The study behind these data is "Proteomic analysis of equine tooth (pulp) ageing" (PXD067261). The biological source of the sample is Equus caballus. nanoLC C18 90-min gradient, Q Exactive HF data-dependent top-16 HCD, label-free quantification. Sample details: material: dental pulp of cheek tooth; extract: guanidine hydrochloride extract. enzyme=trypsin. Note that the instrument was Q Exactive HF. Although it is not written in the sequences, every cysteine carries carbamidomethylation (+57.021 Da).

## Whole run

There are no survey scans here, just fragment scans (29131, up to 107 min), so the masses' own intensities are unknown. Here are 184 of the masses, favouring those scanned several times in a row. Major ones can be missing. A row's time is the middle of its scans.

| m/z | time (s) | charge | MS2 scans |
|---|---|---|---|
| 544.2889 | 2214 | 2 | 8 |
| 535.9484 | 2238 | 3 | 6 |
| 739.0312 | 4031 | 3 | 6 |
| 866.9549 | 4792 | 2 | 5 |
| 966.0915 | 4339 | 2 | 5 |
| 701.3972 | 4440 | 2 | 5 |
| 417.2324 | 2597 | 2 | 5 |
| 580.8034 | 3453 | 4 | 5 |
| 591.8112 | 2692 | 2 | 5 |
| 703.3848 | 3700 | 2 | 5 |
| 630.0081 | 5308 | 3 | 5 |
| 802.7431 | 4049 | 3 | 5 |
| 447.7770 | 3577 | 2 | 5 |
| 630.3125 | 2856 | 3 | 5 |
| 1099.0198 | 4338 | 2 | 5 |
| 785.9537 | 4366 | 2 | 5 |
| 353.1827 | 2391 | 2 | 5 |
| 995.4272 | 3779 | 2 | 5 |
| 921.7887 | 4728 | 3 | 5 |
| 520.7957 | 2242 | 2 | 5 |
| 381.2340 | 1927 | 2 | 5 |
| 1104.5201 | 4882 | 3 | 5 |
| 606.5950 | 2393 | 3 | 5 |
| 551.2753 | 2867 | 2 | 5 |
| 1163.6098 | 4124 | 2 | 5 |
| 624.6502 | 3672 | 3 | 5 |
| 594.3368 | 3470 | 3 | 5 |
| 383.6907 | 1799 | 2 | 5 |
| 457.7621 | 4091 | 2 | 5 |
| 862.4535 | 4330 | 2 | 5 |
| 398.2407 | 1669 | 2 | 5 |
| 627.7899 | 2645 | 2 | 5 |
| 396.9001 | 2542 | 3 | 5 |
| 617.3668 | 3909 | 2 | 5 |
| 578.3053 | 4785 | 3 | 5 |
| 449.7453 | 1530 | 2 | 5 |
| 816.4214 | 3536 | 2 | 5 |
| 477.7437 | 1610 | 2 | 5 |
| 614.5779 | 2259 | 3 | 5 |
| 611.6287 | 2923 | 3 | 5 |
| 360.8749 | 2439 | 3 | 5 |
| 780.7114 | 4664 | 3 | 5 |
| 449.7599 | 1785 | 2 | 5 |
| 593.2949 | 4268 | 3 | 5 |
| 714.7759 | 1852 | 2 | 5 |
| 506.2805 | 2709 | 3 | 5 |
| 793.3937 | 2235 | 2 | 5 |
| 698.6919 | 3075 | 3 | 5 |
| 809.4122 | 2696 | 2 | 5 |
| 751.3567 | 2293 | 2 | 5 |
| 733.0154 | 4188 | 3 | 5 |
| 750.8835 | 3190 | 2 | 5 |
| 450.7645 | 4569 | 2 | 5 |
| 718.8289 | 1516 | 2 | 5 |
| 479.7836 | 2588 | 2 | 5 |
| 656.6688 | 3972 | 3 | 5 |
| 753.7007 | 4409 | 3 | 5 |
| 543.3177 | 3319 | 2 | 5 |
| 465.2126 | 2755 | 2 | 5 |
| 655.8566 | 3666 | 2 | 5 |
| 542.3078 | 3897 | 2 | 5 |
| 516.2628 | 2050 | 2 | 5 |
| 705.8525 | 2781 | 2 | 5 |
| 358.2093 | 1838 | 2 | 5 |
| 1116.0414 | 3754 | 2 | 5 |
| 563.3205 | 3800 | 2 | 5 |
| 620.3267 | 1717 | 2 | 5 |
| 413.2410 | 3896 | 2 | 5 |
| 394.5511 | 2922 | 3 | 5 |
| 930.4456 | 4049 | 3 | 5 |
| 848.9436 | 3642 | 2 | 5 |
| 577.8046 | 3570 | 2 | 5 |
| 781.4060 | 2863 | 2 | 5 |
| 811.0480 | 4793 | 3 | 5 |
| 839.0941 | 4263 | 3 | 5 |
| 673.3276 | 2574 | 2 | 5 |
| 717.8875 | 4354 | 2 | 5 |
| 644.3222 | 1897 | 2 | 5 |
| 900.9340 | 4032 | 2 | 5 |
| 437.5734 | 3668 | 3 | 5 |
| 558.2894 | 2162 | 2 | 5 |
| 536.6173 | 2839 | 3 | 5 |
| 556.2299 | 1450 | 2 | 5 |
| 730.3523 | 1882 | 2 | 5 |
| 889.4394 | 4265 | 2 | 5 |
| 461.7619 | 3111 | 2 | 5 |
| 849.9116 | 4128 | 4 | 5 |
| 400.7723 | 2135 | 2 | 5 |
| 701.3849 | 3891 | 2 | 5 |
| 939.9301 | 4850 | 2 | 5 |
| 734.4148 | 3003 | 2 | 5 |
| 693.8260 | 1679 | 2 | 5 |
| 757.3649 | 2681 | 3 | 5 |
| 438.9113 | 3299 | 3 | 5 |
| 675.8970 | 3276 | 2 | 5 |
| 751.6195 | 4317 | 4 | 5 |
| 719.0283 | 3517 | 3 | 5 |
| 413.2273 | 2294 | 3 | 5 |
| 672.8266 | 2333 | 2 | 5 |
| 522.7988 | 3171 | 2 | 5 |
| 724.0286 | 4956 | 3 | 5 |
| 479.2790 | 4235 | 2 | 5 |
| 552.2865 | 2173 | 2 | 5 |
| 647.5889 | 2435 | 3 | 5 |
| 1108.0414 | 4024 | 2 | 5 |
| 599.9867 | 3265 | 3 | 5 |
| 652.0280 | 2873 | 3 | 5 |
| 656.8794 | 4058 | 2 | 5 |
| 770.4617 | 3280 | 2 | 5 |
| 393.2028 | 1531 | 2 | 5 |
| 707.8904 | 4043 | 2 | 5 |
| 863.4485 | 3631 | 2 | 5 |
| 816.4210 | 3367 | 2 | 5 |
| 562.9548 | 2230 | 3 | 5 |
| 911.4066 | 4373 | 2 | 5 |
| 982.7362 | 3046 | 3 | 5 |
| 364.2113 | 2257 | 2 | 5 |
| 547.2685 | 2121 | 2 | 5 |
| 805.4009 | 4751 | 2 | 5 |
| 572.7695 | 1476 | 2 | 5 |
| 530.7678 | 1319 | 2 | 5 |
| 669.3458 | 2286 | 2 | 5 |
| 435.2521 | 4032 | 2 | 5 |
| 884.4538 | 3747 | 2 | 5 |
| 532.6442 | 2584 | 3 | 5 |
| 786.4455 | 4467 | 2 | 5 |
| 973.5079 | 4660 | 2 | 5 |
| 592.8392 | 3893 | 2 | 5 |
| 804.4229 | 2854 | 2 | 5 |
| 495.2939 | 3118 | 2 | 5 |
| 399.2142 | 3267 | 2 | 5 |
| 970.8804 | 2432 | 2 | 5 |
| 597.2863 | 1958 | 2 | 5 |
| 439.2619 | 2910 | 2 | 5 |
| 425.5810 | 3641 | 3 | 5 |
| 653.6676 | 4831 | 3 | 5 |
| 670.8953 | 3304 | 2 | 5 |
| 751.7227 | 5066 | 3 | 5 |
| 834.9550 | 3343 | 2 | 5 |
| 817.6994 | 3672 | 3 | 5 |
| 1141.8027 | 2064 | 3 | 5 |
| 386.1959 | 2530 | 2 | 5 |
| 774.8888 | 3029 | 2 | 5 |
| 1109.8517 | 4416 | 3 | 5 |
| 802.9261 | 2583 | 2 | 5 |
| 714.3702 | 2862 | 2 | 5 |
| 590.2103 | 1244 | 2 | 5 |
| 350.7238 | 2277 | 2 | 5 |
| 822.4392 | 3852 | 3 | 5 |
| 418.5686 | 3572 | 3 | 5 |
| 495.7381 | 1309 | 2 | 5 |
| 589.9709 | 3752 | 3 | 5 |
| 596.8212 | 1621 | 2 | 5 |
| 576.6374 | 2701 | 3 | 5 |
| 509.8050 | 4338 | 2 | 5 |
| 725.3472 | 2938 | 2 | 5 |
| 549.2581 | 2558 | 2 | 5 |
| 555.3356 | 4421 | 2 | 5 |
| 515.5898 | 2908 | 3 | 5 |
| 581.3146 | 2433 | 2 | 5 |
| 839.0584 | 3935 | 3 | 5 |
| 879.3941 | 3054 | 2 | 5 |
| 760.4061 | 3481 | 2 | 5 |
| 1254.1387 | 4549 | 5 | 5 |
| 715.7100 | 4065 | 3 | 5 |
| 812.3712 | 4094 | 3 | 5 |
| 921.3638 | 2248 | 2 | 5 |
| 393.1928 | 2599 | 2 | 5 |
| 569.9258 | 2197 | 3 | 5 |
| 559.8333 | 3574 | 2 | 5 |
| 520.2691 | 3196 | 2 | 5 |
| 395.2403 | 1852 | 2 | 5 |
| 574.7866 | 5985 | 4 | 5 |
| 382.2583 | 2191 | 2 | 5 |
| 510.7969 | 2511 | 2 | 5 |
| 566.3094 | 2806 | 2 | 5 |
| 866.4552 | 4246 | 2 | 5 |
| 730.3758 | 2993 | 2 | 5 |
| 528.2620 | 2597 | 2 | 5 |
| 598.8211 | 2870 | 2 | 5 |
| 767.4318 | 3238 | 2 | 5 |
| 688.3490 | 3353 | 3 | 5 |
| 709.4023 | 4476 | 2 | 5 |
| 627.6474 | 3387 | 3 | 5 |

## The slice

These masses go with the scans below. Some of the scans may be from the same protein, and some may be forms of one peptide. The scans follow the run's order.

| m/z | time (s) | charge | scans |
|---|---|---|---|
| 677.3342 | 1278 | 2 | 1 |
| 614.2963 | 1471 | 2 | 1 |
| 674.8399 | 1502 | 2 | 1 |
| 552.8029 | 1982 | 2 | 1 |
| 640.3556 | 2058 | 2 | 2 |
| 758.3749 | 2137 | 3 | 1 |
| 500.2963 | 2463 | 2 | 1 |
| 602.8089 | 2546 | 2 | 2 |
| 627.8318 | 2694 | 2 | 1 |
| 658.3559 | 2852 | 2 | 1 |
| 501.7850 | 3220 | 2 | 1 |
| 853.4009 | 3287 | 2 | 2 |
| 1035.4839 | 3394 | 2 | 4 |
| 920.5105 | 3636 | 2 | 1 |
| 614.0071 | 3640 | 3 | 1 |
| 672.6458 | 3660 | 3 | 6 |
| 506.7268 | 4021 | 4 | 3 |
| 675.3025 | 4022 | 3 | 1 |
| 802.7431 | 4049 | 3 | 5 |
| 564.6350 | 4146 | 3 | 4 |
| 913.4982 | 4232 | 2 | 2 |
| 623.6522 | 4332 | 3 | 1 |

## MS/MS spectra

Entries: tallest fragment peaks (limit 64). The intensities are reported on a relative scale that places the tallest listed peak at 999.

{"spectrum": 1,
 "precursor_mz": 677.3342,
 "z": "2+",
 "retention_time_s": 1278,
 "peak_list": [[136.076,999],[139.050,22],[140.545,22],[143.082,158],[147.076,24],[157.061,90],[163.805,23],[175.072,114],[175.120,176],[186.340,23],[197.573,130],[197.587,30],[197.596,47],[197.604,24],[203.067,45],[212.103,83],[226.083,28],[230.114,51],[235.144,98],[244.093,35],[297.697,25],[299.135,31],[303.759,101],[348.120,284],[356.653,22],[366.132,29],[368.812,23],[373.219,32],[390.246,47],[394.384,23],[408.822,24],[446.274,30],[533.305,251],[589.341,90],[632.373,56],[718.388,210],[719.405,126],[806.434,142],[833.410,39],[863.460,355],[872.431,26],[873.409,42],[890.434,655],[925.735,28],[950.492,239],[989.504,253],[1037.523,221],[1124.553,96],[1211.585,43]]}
Labelled peaks: 175.120: y1 +R, 446.274: y4 +TAV, 533.305: y5 +S, 632.373: y6 +V, 719.405: y7 +S, 806.434: y8 +S, 863.460: y9 +G, 950.492: y10 +S, 1037.523: y11 +S, 1124.553: y12 +S, 1211.585: y13 +S, 143.082: b2 +AA, 230.114: b3 +S, 212.103: b3-H2O, 299.135: b4-H2O
Assignment: AASSSSGSSVSTAVR (0.99)

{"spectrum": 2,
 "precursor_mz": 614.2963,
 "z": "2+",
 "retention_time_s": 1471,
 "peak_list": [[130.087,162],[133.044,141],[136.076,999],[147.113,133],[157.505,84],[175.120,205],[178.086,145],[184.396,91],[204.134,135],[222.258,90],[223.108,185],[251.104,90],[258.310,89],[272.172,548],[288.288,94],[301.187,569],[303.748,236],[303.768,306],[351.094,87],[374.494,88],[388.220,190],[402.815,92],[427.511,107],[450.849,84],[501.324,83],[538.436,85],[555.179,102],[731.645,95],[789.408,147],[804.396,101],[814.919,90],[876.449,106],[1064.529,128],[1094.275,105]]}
Labelled peaks: 147.113: y1 +K, 204.134: y2 +G, 301.187: y3 +P, 388.220: y4 +S, 789.408: y9, 876.449: y10 +S, 1064.529: y12 +ST, 251.104: b2 +YS, 130.087: y1-NH3, 223.108: a2, 136.076: Imm-Y
Assignment: YSTSGSSGLSPGK (0.99)

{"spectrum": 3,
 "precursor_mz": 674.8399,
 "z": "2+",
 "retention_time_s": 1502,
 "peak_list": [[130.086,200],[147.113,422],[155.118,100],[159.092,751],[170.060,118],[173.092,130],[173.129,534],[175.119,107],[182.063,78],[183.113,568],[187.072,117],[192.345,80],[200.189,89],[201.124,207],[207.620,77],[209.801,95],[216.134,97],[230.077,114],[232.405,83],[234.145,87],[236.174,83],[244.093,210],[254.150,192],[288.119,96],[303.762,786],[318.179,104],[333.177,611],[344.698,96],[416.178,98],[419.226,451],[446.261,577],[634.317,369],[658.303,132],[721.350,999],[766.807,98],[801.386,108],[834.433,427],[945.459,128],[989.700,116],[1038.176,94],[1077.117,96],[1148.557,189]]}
Labelled peaks: 147.113: y1 +K, 318.179: y3 +GN, 419.226: y4 +T, 634.317: y6 +SQ, 721.350: y7 +S, 834.433: y8 +I, 1148.557: y11 +ADQ, 201.124: b2 +VT, 130.086: y1-NH3, 945.459: y9-NH3, 183.113: b2-H2O, 254.150: b3-H2O, 173.129: a2, 173.092: internal TA, 187.072: internal AD, 244.093: internal DQ, 288.119: internal TAD, 416.178: internal TADQ
Assignment: VTADQISSQTGNK (0.99)

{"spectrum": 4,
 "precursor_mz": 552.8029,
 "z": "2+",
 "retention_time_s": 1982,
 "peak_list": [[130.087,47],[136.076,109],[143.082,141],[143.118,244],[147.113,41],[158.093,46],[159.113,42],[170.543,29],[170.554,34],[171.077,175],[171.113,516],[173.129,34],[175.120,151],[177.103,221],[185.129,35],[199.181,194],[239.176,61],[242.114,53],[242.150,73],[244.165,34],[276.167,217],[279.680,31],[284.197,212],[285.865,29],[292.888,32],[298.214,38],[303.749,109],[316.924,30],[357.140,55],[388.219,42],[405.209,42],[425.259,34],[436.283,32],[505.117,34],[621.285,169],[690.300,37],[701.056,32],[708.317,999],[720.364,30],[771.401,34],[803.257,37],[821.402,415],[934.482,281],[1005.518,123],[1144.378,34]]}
Labelled peaks: 175.120: y1 +R, 276.167: y2 +T, 405.209: y3 +E, 621.285: y5 +SE, 708.317: y6 +S, 821.402: y7 +I, 934.482: y8 +L, 1005.518: y9 +A, 171.113: b2 +VA, 284.197: b3 +L, 158.093: y1-NH3, 690.300: y6-H2O, 143.118: a2, 185.129: internal AL, 298.214: internal ALI
Assignment: VALISSEETR (0.90)

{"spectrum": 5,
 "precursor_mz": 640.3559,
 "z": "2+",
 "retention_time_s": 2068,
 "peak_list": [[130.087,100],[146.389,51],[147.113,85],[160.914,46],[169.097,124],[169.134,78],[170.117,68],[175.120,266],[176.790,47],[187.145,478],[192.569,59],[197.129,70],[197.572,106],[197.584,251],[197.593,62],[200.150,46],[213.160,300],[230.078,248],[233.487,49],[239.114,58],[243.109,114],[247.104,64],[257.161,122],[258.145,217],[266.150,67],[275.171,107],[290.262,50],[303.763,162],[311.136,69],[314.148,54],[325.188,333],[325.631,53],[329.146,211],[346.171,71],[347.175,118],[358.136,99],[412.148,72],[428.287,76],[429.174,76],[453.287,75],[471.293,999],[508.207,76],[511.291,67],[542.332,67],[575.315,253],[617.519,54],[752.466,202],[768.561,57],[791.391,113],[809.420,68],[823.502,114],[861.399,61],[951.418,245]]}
Labelled peaks: no ion series assigned
Assignment: unassigned

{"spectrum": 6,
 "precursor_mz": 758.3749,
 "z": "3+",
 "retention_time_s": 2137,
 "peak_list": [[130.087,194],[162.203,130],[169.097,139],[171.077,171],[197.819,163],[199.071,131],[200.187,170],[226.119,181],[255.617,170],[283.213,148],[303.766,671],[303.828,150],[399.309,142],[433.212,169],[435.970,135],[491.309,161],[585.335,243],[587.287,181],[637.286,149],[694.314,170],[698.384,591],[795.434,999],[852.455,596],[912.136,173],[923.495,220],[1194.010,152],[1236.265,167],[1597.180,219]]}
Labelled peaks: no ion series assigned
Assignment: no peptide assigned

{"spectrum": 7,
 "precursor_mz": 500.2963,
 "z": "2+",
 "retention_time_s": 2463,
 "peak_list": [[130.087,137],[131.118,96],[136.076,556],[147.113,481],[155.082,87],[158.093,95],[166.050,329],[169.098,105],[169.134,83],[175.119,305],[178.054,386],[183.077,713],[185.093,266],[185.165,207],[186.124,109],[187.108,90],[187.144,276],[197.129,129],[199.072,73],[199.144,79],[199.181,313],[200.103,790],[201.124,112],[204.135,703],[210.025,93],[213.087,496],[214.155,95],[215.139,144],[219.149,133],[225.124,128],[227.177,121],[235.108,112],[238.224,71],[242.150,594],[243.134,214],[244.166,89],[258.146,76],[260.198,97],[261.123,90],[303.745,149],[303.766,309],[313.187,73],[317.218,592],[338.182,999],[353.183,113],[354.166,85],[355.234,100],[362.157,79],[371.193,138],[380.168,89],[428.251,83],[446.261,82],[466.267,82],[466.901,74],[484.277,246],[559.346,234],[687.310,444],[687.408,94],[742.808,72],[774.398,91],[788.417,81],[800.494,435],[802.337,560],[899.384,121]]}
Labelled peaks: 147.113: y1 +K, 204.135: y2 +G, 317.218: y3 +I, 446.261: y4 +E, 559.346: y5 +I, 687.408: y6 +Q, 800.494: y7 +L, 200.103: b2 +AQ, 313.187: b3 +L, 130.087: y1-NH3, 186.124: y2-H2O, 187.108: y2-NH3, 428.251: y4-H2O, 183.077: b2-NH3, 353.183: internal QIE-H2O, 355.234: internal LQI, 371.193: internal QIE, 484.277: internal LQIE
Assignment: AQLQIEIGK (0.99)

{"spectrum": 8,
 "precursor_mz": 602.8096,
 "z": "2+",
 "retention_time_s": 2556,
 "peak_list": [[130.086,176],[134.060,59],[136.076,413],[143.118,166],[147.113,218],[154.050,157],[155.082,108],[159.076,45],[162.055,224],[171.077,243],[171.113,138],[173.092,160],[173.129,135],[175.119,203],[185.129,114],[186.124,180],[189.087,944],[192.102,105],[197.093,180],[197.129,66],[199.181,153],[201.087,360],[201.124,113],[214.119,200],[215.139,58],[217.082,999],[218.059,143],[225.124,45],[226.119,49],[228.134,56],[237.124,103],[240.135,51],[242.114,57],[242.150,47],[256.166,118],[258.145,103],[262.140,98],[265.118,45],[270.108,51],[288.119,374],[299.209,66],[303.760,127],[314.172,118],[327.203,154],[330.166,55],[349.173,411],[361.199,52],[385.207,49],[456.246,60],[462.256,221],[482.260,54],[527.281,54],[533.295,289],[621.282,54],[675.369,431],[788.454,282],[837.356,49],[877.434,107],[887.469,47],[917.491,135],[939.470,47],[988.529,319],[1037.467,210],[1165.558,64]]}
Labelled peaks: 147.113: y1 +K, 262.140: y2 +D, 349.173: y3 +S, 462.256: y4 +L, 533.295: y5 +A, 675.369: y7 +AA, 788.454: y8 +L, 917.491: y9 +E, 988.529: y10 +A, 217.082: b2 +SE, 288.119: b3 +A, 130.086: y1-NH3, 270.108: b3-H2O, 189.087: a2, 173.092: internal EA-CO, 173.129: internal LS-CO, 185.129: internal LA, 201.087: internal EA, 201.124: internal LS, 214.119: internal AAA, 256.166: internal LAA, 314.172: internal AEL, 327.203: internal LAAA, 385.207: internal AELA
Assignment: SEAELAAALSDK (0.99)

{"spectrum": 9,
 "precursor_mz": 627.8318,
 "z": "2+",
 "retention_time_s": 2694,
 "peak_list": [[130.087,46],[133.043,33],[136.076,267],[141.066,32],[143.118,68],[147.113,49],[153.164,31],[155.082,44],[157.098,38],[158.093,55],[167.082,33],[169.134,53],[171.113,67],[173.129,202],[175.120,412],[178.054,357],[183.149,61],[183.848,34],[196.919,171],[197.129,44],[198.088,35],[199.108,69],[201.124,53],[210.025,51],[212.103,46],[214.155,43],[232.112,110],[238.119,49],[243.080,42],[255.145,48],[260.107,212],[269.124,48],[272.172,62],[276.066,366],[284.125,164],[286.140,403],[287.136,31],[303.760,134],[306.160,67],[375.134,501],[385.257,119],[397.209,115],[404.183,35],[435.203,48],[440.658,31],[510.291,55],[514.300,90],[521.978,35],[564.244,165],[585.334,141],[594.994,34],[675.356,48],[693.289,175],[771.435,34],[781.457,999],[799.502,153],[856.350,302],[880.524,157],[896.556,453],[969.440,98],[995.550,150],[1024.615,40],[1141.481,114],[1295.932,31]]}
Labelled peaks: 175.120: y1 +R, 272.172: y2 +P, 385.257: y3 +L, 514.300: y4 +E, 585.334: y5 +A, 781.457: y7 +PV, 880.524: y8 +V, 995.550: y9 +D, 260.107: b2 +VC, 375.134: b3 +D, 158.093: y1-NH3, 255.145: y2-NH3, 232.112: a2, 397.209: internal PVAE, 510.291: internal PVAEL, 133.043: Imm-C(cam)
Assignment: VCDVPVAELPR (0.99)
Apparently also in the isolation window: LGDLYEEEMR (2+, m/z 627.79): 171.113: b2, 286.140: b3, 306.160: y2, 435.203: y3, 564.244: y4, 693.289: y5, 856.350: y6, 969.440: y7, 1141.481: y9

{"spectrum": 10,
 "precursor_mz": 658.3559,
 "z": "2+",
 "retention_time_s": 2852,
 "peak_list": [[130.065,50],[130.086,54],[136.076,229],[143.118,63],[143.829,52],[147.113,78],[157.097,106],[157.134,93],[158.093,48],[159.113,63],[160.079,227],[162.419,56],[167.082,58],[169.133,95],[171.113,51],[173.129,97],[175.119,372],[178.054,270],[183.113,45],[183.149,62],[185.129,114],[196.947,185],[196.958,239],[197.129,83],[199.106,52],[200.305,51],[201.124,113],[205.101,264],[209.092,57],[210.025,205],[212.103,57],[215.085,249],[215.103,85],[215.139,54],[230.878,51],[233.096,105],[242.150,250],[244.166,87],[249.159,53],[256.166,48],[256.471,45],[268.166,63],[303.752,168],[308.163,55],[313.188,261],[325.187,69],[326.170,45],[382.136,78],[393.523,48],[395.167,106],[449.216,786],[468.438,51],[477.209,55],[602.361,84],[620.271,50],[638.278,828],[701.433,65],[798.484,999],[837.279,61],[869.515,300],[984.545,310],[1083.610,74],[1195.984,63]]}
Labelled peaks: 175.119: y1 +R, 602.361: y6, 701.433: y7 +V, 798.484: y8 +P, 869.515: y9 +A, 984.545: y10 +D, 1083.610: y11 +V, 233.096: b2 +MT, 158.093: y1-NH3, 215.085: b2-H2O, 205.101: a2, 268.166: internal APV, 325.187: internal APVG
Assignment: MTVDAPVGSVALR (0.99)

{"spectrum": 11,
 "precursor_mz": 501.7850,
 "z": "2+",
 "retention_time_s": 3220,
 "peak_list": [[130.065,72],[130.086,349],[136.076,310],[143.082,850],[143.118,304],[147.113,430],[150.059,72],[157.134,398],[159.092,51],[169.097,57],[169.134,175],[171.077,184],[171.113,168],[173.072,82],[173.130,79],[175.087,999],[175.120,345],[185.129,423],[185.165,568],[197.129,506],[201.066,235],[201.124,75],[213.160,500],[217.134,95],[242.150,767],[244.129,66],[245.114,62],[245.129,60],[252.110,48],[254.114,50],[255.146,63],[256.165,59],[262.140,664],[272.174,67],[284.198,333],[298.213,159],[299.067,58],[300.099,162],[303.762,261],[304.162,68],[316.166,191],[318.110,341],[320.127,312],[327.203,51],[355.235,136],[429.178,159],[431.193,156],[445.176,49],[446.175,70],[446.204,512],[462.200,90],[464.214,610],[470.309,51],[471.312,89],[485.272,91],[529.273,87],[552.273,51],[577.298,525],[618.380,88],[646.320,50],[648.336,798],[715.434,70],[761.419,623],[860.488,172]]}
Labelled peaks: 147.113: y1 +K, 262.140: y2 +D, 464.214: y3 +W[Oxidation], 577.298: y4 +L, 648.336: y5 +A, 761.419: y6 +L, 860.488: y7 +V, 143.082: b2 +AA, 242.150: b3 +V, 355.235: b4 +L, 130.086: y1-NH3, 244.129: y2-H2O, 245.114: y2-NH3, 446.204: y3-H2O, 143.118: internal AV-CO, 157.134: internal LA-CO, 171.113: internal AV, 185.129: internal LA, 185.165: internal VL-CO, 213.160: internal VL, 284.198: internal AVL, 298.213: internal LAL, 316.166: internal LW[Oxidation], 318.110: internal W[Oxidation]D, 431.193: internal LW[Oxidation]D, 159.092: Imm-W
Assignment: AAVLALW[Oxidation]DK (0.90)

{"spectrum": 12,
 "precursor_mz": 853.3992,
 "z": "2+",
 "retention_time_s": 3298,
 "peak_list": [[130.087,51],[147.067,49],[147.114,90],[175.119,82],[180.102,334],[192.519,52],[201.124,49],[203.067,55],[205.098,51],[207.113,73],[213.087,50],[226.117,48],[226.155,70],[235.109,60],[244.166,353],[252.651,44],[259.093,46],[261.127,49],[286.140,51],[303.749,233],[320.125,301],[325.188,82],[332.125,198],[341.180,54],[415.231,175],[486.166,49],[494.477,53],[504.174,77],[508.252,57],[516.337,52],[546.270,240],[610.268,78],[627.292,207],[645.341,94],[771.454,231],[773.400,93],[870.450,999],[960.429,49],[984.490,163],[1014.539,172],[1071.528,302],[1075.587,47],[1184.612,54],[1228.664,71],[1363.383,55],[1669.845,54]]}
Labelled peaks: 147.114: y1 +K, 244.166: y2 +P, 415.231: y4 +GN, 546.270: y5 +M, 645.341: y6 +V, 773.400: y8 +GA, 870.450: y9 +P, 984.490: y10 +N, 1071.528: y11 +S, 1184.612: y12 +L, 203.067: b2 +DS, 130.087: y1-NH3, 226.155: y2-H2O, 341.180: y3-NH3, 332.125: b3-H2O, 504.174: b5-H2O, 201.124: internal LS, 205.098: internal FG, 207.113: internal SF-CO, 226.117: internal PGA, 235.109: internal SF, 286.140: internal GDL, 320.125: internal FGD, 325.188: internal PGAV
Assignment: DSFGDLSNPGAVMGNPK (0.99)

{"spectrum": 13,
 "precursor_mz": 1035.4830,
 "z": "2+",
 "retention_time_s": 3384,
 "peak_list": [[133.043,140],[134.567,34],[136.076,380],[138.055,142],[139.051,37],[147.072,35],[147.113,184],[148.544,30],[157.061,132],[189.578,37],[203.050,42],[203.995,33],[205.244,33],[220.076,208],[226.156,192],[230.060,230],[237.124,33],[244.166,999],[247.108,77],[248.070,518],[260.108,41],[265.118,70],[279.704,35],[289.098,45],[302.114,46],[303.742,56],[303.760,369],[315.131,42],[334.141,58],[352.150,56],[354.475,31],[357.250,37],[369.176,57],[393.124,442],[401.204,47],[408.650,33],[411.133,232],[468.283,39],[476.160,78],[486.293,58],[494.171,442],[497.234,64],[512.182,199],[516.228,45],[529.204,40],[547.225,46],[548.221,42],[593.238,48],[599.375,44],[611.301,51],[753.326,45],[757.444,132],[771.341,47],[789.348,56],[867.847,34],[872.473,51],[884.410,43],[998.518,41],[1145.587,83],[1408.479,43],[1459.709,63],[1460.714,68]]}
Labelled peaks: 147.113: y1 +K, 244.166: y2 +P, 357.250: y3 +I, 486.293: y4 +E, 599.375: y5 +I, 757.444: y7 +GT, 872.473: y8 +D, 1145.587: y10 +CI, 1459.709: y13 +DAQ, 248.070: b2 +CS, 411.133: b3 +Y, 512.182: b4 +T, 226.156: y2-H2O, 468.283: y4-H2O, 230.060: b2-H2O, 393.124: b3-H2O, 494.171: b4-H2O, 593.238: b5-H2O, 133.043: a1, 220.076: a2, 237.124: internal YT-CO, 247.108: internal YT-H2O, 265.118: internal YT, 289.098: internal QC, 315.131: internal DAQ, 334.141: internal SYT-H2O, 352.150: internal SYT, 401.204: internal GTIE, 136.076: Imm-Y, 1460.714: y13+i
Assignment: CSYTVDAQCIDGTIEIPK (0.99)

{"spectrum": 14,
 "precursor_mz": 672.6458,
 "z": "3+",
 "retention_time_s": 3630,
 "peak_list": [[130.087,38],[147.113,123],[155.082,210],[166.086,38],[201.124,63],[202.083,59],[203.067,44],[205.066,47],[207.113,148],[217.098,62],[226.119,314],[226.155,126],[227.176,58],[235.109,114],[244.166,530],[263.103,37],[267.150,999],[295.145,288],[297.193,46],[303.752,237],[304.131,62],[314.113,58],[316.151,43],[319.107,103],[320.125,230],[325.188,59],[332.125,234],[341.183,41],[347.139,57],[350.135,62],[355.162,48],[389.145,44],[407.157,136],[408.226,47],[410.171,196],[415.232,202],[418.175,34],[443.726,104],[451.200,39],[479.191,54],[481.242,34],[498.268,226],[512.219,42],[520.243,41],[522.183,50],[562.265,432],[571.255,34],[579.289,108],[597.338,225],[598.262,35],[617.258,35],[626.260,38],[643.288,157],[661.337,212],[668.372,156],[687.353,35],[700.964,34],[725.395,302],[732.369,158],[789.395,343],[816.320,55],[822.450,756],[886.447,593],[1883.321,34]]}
Relative to scan 12, this peptide measures about 310.13 Da heavier. The peaks in common include that scan's y1, y2 and y4.
Labelled peaks: 147.113: y1 +K, 244.166: y2 +P, 415.232: y4 +GN, 562.265: y5 +M[Oxidation], 661.337: y6 +V, 732.369: y7 +A, 789.395: y8 +G, 886.447: y9 +P, 443.726: y9²⁺, 295.145: b2 +FF, 410.171: b3 +D, 816.320: b7, 130.087: y1-NH3, 226.155: y2-H2O, 341.183: y3-NH3, 498.268: y5-CH4SO, 597.338: y6-CH4SO, 668.372: y7-CH4SO, 725.395: y8-CH4SO, 822.450: y9-CH4SO, 479.191: b4-H2O, 626.260: b5-H2O, 267.150: a2, 155.082: internal PG, 201.124: internal LS, 202.083: internal SN, 203.067: internal DS, 205.066: internal M[Oxidation]G, 207.113: internal SF-CO, 217.098: internal SF-H2O, 226.119: internal PGA, 235.109: internal SF, 263.103: internal FD, 304.131: internal VM[Oxidation]G, 316.151: internal DLS, 319.107: internal M[Oxidation]GN, 320.125: internal FGD, 325.188: internal PGAV, 332.125: internal FDS-H2O, 350.135: internal FDS, 407.157: internal DSFG, 418.175: internal VM[Oxidation]GN
Assignment: FFDSFGDLSNPGAVM[Oxidation]GNPK (0.99)

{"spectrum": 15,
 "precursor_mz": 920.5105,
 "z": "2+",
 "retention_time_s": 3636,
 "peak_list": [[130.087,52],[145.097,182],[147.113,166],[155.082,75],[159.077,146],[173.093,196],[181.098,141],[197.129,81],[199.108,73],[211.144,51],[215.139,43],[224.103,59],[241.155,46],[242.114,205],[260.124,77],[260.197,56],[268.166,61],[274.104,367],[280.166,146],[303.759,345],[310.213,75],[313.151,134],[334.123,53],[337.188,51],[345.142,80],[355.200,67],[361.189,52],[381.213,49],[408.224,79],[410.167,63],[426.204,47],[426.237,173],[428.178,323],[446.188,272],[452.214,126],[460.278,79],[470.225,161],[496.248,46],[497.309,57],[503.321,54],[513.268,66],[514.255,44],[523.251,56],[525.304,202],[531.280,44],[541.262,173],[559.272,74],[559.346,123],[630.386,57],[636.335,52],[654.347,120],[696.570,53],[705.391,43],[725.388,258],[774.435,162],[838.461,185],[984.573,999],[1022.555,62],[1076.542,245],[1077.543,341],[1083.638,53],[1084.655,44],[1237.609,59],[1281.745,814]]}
Labelled peaks: 147.113: y1 +K, 260.197: y2 +I, 460.278: y4 +EA, 559.346: y5 +V, 630.386: y6 +A, 774.435: y8 +GS, 984.573: y10 +PL, 1083.638: y11 +V, 1281.745: y13 +PT, 173.093: b2 +TA, 260.124: b3 +S, 446.188: b5 +AD, 559.272: b6 +L, 130.087: y1-NH3, 155.082: b2-H2O, 242.114: b3-H2O, 313.151: b4-H2O, 428.178: b5-H2O, 541.262: b6-H2O, 145.097: a2, 531.280: a6, 159.077: internal AS, 181.098: internal PT-H2O, 197.129: internal VP, 199.108: internal PT, 211.144: internal LP, 268.166: internal PLG, 274.104: internal SAD, 310.213: internal VPL, 345.142: internal ASAD, 355.200: internal PLGS, 426.237: internal PLGSA, 525.304: internal PLGSAV
Assignment: TASADLPTVPLGSAVEAIK (0.99)

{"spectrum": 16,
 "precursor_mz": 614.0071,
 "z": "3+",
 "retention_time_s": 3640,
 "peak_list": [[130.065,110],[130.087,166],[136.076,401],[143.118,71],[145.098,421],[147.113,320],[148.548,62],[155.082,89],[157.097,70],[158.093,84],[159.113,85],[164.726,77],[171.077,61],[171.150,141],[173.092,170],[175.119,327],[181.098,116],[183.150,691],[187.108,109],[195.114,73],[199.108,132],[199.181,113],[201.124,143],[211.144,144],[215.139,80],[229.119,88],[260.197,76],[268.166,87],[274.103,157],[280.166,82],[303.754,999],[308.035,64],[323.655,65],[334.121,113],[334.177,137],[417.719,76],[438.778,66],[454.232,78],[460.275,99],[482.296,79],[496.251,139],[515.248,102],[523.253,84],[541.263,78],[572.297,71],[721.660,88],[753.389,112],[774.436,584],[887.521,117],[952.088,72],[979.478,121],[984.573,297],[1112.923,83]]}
Same neutral mass as scan 15, in a different charge state and at about the same time. Recurring here: scan 15's b2, y1, y2, y4, y8 and y10.
Labelled peaks: 147.113: y1 +K, 260.197: y2 +I, 460.275: y4 +EA, 774.436: y8, 887.521: y9 +L, 984.573: y10 +P, 173.092: b2 +TA, 130.087: y1-NH3, 155.082: b2-H2O, 541.263: b6-H2O, 145.098: a2, 268.166: internal PLG, 274.103: internal SAD
Assignment: TASADLPTVPLGSAVEAIK (0.90)

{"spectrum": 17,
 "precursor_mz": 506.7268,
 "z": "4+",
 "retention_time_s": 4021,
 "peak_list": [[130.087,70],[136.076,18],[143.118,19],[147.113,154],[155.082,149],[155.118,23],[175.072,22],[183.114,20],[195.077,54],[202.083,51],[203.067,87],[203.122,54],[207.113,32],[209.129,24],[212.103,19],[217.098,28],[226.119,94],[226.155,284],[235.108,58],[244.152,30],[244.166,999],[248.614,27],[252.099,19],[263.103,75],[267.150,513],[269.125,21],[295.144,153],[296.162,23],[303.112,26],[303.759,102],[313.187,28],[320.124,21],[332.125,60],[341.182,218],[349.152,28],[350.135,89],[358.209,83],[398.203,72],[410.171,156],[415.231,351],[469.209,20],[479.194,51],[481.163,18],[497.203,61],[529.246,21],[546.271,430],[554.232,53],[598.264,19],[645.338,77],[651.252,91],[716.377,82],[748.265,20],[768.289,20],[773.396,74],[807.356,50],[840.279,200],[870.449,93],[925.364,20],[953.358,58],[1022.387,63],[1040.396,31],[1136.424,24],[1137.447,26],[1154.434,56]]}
Relative to scan 14, this peptide measures about 7.96 Da heavier. The peaks in common include that scan's b2, b3, y1, y2 and y4.
Labelled peaks: 147.113: y1 +K, 244.166: y2 +P, 358.209: y3 +N, 415.231: y4 +G, 546.271: y5 +M, 645.338: y6 +V, 716.377: y7 +A, 773.396: y8 +G, 870.449: y9 +P, 295.144: b2 +FF, 410.171: b3 +D, 497.203: b4 +S, 840.279: b7 +FGD[Cation:Al], 953.358: b8 +L, 1040.396: b9 +S, 1154.434: b10 +N, 130.087: y1-NH3, 226.155: y2-H2O, 341.182: y3-NH3, 398.203: y4-NH3, 529.246: y5-NH3, 479.194: b4-H2O, 1022.387: b9-H2O, 1136.424: b10-H2O, 267.150: a2, 469.209: a4, 925.364: a8, 155.082: internal PG, 175.072: internal DS-CO, 202.083: internal SN, 203.067: internal DS, 207.113: internal SF-CO, 212.103: internal NP, 217.098: internal SF-H2O, 226.119: internal PGA, 235.108: internal SF, 263.103: internal FD, 269.125: internal NPG, 303.112: internal MGN, 332.125: internal FDS-H2O, 350.135: internal FDS
Assignment: FFDSFGDLSNPGAVMGNPK plus an aluminium ion in place of three protons (+23.958 Da), site not determined (0.90)

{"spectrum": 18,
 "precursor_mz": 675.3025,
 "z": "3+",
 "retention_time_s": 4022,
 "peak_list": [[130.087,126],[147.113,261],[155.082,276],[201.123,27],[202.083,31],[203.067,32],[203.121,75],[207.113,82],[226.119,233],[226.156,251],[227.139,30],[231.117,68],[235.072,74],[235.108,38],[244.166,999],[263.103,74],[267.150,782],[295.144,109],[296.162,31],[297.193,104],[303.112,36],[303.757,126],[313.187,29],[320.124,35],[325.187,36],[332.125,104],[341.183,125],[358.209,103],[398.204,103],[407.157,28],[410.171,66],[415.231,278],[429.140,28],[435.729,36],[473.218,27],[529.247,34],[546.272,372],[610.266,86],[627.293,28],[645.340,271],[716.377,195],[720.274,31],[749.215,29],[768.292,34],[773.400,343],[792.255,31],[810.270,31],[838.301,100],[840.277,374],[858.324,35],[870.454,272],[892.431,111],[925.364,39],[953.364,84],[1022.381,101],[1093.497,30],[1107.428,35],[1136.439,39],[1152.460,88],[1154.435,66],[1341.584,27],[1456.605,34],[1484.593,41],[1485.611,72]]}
Same neutral mass as scan 17, in a different charge state and at about the same time. Shared peaks include scan 17's y2, y3, y4, y5, y6, y7, y8 and y9.
Labelled peaks: 147.113: y1 +K, 244.166: y2 +P, 358.209: y3 +N, 415.231: y4 +G, 546.272: y5 +M, 645.340: y6 +V, 716.377: y7 +A, 773.400: y8 +G, 870.454: y9 +P, 435.729: y9²⁺, 295.144: b2 +FF, 410.171: b3 +D, 840.277: b7, 953.364: b8 +L, 1154.435: b10 +SN, 130.087: y1-NH3, 226.156: y2-H2O, 227.139: y2-NH3, 341.183: y3-NH3, 398.204: y4-NH3, 529.247: y5-NH3, 1022.381: b9-H2O, 267.150: a2, 925.364: a8, 155.082: internal PG, 201.123: internal LS, 202.083: internal SN, 203.067: internal DS, 203.121: internal VM-CO, 207.113: internal SF-CO, 226.119: internal PGA, 231.117: internal VM, 235.108: internal SF, 263.103: internal FD, 303.112: internal MGN, 325.187: internal PGAV, 407.157: internal DSFG
Assignment: FFDSFGDLSNPGAVMGNPK plus an aluminium ion in place of three protons (+23.958 Da), site not determined (0.90)

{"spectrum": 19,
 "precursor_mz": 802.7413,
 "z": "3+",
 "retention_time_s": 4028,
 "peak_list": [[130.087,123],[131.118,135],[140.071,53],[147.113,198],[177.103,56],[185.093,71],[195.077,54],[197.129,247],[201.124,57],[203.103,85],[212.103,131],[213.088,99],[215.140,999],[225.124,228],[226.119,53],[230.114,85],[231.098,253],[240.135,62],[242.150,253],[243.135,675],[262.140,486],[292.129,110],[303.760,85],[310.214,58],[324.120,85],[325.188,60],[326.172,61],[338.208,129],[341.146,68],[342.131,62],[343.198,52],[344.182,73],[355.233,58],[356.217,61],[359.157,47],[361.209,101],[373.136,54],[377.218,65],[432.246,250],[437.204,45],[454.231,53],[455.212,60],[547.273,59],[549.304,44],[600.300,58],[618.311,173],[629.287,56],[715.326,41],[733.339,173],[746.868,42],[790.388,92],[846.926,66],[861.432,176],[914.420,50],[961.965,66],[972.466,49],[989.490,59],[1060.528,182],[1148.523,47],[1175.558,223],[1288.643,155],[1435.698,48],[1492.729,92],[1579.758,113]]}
Labelled peaks: 147.113: y1 +K, 262.140: y2 +D, 361.209: y3 +V, 432.246: y4 +A, 547.273: y5 +D, 618.311: y6 +A, 733.339: y7 +D, 861.432: y8 +K, 989.490: y9 +Q, 1060.528: y10 +A, 1175.558: y11 +D, 1288.643: y12 +L, 1435.698: y13 +F, 1492.729: y14 +G, 746.868: y14²⁺, 1579.758: y15 +S, 790.388: y15²⁺, 846.926: y16²⁺ +L, 961.965: y18²⁺ +TE, 243.135: b2 +EL, 356.217: b3 +L, 130.087: y1-NH3, 343.198: y3-H2O, 344.182: y3-NH3, 600.300: y6-H2O, 715.326: y7-H2O, 972.466: y9-NH3, 225.124: b2-H2O, 338.208: b3-H2O, 215.140: a2, 201.124: internal LS, 203.103: internal TE-CO, 212.103: internal QT-H2O, 213.088: internal TE-H2O, 230.114: internal QT, 231.098: internal TE, 242.150: internal LQ, 292.129: internal SGF, 341.146: internal QTE-H2O, 355.233: internal LLQ, 359.157: internal QTE, 373.136: internal DADA
Assignment: ELLQTELSGFLDAQKDADAVDK (0.99)

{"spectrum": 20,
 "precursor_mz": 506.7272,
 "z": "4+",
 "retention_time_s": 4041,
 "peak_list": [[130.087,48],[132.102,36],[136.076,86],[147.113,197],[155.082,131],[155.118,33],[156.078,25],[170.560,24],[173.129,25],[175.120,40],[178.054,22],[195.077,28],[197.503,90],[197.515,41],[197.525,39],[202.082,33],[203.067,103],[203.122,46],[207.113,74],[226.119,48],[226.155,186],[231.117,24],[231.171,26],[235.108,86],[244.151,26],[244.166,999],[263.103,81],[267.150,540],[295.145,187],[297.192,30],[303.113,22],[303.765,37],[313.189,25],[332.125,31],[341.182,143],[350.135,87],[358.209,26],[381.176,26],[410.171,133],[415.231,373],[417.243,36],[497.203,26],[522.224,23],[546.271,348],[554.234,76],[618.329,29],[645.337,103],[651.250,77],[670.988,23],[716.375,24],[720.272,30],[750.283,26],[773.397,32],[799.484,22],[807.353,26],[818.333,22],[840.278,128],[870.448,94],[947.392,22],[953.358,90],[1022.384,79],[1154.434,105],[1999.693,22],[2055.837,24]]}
Same precursor as scan 17 and at about the same time. Recurring here: that scan's y2, y3, y4, y5, y6, y7, y8 and y9.
Labelled peaks: 147.113: y1 +K, 244.166: y2 +P, 358.209: y3 +N, 415.231: y4 +G, 546.271: y5 +M, 645.337: y6 +V, 716.375: y7 +A, 773.397: y8 +G, 870.448: y9 +P, 295.145: b2 +FF, 410.171: b3 +D, 497.203: b4 +S, 840.278: b7 +FGD[Cation:Al], 953.358: b8 +L, 1154.434: b10 +SN, 130.087: y1-NH3, 226.155: y2-H2O, 341.182: y3-NH3, 1022.384: b9-H2O, 267.150: a2, 155.082: internal PG, 202.082: internal SN, 203.067: internal DS, 203.122: internal VM-CO, 207.113: internal SF-CO, 226.119: internal PGA, 231.117: internal VM, 235.108: internal SF, 263.103: internal FD, 303.113: internal MGN, 332.125: internal FDS-H2O, 350.135: internal FDS
Assignment: FFDSFGDLSNPGAVMGNPK plus an aluminium ion in place of three protons (+23.958 Da), site not determined (0.90)

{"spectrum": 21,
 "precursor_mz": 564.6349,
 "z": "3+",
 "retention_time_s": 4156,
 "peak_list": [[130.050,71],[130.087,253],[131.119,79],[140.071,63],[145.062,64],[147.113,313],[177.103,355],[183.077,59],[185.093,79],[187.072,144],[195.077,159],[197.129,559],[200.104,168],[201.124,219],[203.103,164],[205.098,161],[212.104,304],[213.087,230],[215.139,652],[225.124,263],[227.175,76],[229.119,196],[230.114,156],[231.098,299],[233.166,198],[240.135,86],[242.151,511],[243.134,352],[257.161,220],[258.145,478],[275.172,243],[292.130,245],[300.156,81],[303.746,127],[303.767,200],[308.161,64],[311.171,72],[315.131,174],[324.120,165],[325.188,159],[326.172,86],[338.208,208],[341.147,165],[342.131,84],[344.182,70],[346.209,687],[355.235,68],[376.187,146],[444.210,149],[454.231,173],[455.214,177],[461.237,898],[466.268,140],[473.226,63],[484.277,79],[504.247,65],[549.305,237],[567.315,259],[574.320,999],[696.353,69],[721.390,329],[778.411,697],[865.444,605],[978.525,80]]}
Compared with scan 19, this peptide measures about 714.32 Da lighter. Shared peaks include scan 19's b2 and y1. Shifted by that mass: scan 19's y9 to 275.172 (y2 here), y10 to 346.209 (y3 here), y11 to 461.237 (y4 here), y12 to 574.320 (y5 here), y13 to 721.390 (y6 here).
Labelled peaks: 147.113: y1 +K, 275.172: y2 +Q, 346.209: y3 +A, 461.237: y4 +D, 574.320: y5 +L, 721.390: y6 +F, 778.411: y7 +G, 865.444: y8 +S, 978.525: y9 +L, 243.134: b2 +EL, 484.277: b4 +LQ, 130.087: y1-NH3, 257.161: y2-H2O, 258.145: y2-NH3, 444.210: y4-NH3, 225.124: b2-H2O, 338.208: b3-H2O, 466.268: b4-H2O, 567.315: b5-H2O, 696.353: b6-H2O, 215.139: a2, 145.062: internal SG, 177.103: internal GF-CO, 187.072: internal DA, 200.104: internal AQ, 201.124: internal LS, 203.103: internal TE-CO, 205.098: internal GF, 212.104: internal QT-H2O, 213.087: internal TE-H2O, 227.175: internal LL, 229.119: internal LD, 230.114: internal QT, 231.098: internal TE, 242.151: internal LQ, 292.130: internal SGF, 300.156: internal LDA, 315.131: internal DAQ, 326.172: internal TEL-H2O, 344.182: internal TEL, 355.235: internal LLQ, 376.187: internal FLD
Assignment: ELLQTELSGFLDAQK (0.99)

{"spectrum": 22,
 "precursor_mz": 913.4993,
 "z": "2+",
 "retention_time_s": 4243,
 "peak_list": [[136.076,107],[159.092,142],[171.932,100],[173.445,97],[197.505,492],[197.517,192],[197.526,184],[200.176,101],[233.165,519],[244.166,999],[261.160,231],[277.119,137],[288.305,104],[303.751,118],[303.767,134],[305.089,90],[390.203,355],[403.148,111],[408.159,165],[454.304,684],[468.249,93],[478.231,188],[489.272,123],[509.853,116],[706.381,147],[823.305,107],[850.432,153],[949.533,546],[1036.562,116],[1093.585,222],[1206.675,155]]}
Labelled peaks: 244.166: y2 +PK, 454.304: y4 +PL, 949.533: y9, 1036.562: y10 +S, 1093.585: y11 +G, 1206.675: y12 +L, 261.160: b2 +LF, 390.203: b3 +E, 233.165: a2, 277.119: internal FE, 408.159: internal FEM
Assignment: LFEMVLGSPPDSVPLPK (0.98)

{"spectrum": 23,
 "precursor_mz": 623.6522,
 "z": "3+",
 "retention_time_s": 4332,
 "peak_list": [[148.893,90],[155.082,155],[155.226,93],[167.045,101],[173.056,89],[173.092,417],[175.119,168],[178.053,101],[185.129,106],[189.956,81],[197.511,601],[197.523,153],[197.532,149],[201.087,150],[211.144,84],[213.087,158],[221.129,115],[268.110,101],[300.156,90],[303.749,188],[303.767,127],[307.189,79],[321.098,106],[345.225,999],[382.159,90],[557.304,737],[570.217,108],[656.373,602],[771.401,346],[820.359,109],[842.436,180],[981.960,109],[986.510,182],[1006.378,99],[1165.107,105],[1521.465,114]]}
Labelled peaks: 175.119: y1 +R, 345.225: y3 +LG, 557.304: y5 +PD, 656.373: y6 +V, 771.401: y7 +D, 842.436: y8 +A, 570.217: b7-H2O, 173.056: internal DG, 185.129: internal AL, 213.087: internal PD, 300.156: internal LAD
Assignment: ADGSDAALAAALADVPDLGR (0.90)

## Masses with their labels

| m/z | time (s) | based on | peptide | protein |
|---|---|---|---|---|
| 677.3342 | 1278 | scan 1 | AASSSSGSSVSTAVR | LMNB2 |
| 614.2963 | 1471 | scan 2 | YSTSGSSGLSPGK | IMMT |
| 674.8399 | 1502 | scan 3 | VTADQISSQTGNK | DECR1 |
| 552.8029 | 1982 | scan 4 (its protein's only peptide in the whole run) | VALISSEETR | VASN (rests on one peptide) |
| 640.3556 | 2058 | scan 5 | no label | - |
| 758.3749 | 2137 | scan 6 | no label | - |
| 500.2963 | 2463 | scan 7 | AQLQIEIGK | LMNB2 |
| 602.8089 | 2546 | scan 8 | SEAELAAALSDK | LMNB2 |
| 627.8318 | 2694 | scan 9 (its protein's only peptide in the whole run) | VCDVPVAELPR | BPGM (rests on one peptide) |
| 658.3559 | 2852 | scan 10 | MTVDAPVGSVALR | RGN |
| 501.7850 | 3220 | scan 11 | AAVLALW[Oxidation]DK | HBB (or a close relative) |
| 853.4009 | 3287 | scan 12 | DSFGDLSNPGAVMGNPK | HBB (or a close relative) |
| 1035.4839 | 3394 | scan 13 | CSYTVDAQCIDGTIEIPK | APOH |
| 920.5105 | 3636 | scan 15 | TASADLPTVPLGSAVEAIK | IMMT |
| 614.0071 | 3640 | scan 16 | TASADLPTVPLGSAVEAIK | IMMT |
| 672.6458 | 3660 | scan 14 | FFDSFGDLSNPGAVM[Oxidation]GNPK | HBB (or a close relative) |
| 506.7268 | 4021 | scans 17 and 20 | FFDSFGDLSNPGAVMGNPK plus an aluminium ion in place of three protons (+23.958 Da), site not determined | HBB (or a close relative) |
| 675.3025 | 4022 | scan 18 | FFDSFGDLSNPGAVMGNPK plus an aluminium ion in place of three protons (+23.958 Da), site not determined | HBB (or a close relative) |
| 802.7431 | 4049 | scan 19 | ELLQTELSGFLDAQKDADAVDK | S100A1 |
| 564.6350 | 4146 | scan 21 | ELLQTELSGFLDAQK | S100A1 |
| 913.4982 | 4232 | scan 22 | LFEMVLGSPPDSVPLPK | IMMT |
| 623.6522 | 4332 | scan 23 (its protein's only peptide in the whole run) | ADGSDAALAAALADVPDLGR | GBE1 (rests on one peptide) |

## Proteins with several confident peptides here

- Scans 1, 7 and 8: 3 peptides of Lamin-B2 (LMNB2, F7ALF9). These scans cover residues 114-122, 158-169 and 416-430 of its 690 residues.
- Scans 2, 15, 16 and 22: 3 peptides of MICOS complex subunit MIC60 (IMMT, F6R6Y0). These scans cover residues 33-45, 85-101 and 580-598 of its 756 residues.
- Scans 11, 12, 14, 17, 18 and 20: 3 peptides of Hemoglobin subunit beta (HBB, P02062). These scans cover residues 9-17 and 41-59 of its 146 residues.
- Scans 19 and 21: 2 peptides of Protein S100-A1 (S100A1, F6UNB9). These scans cover residues 180-201 of its 238 residues.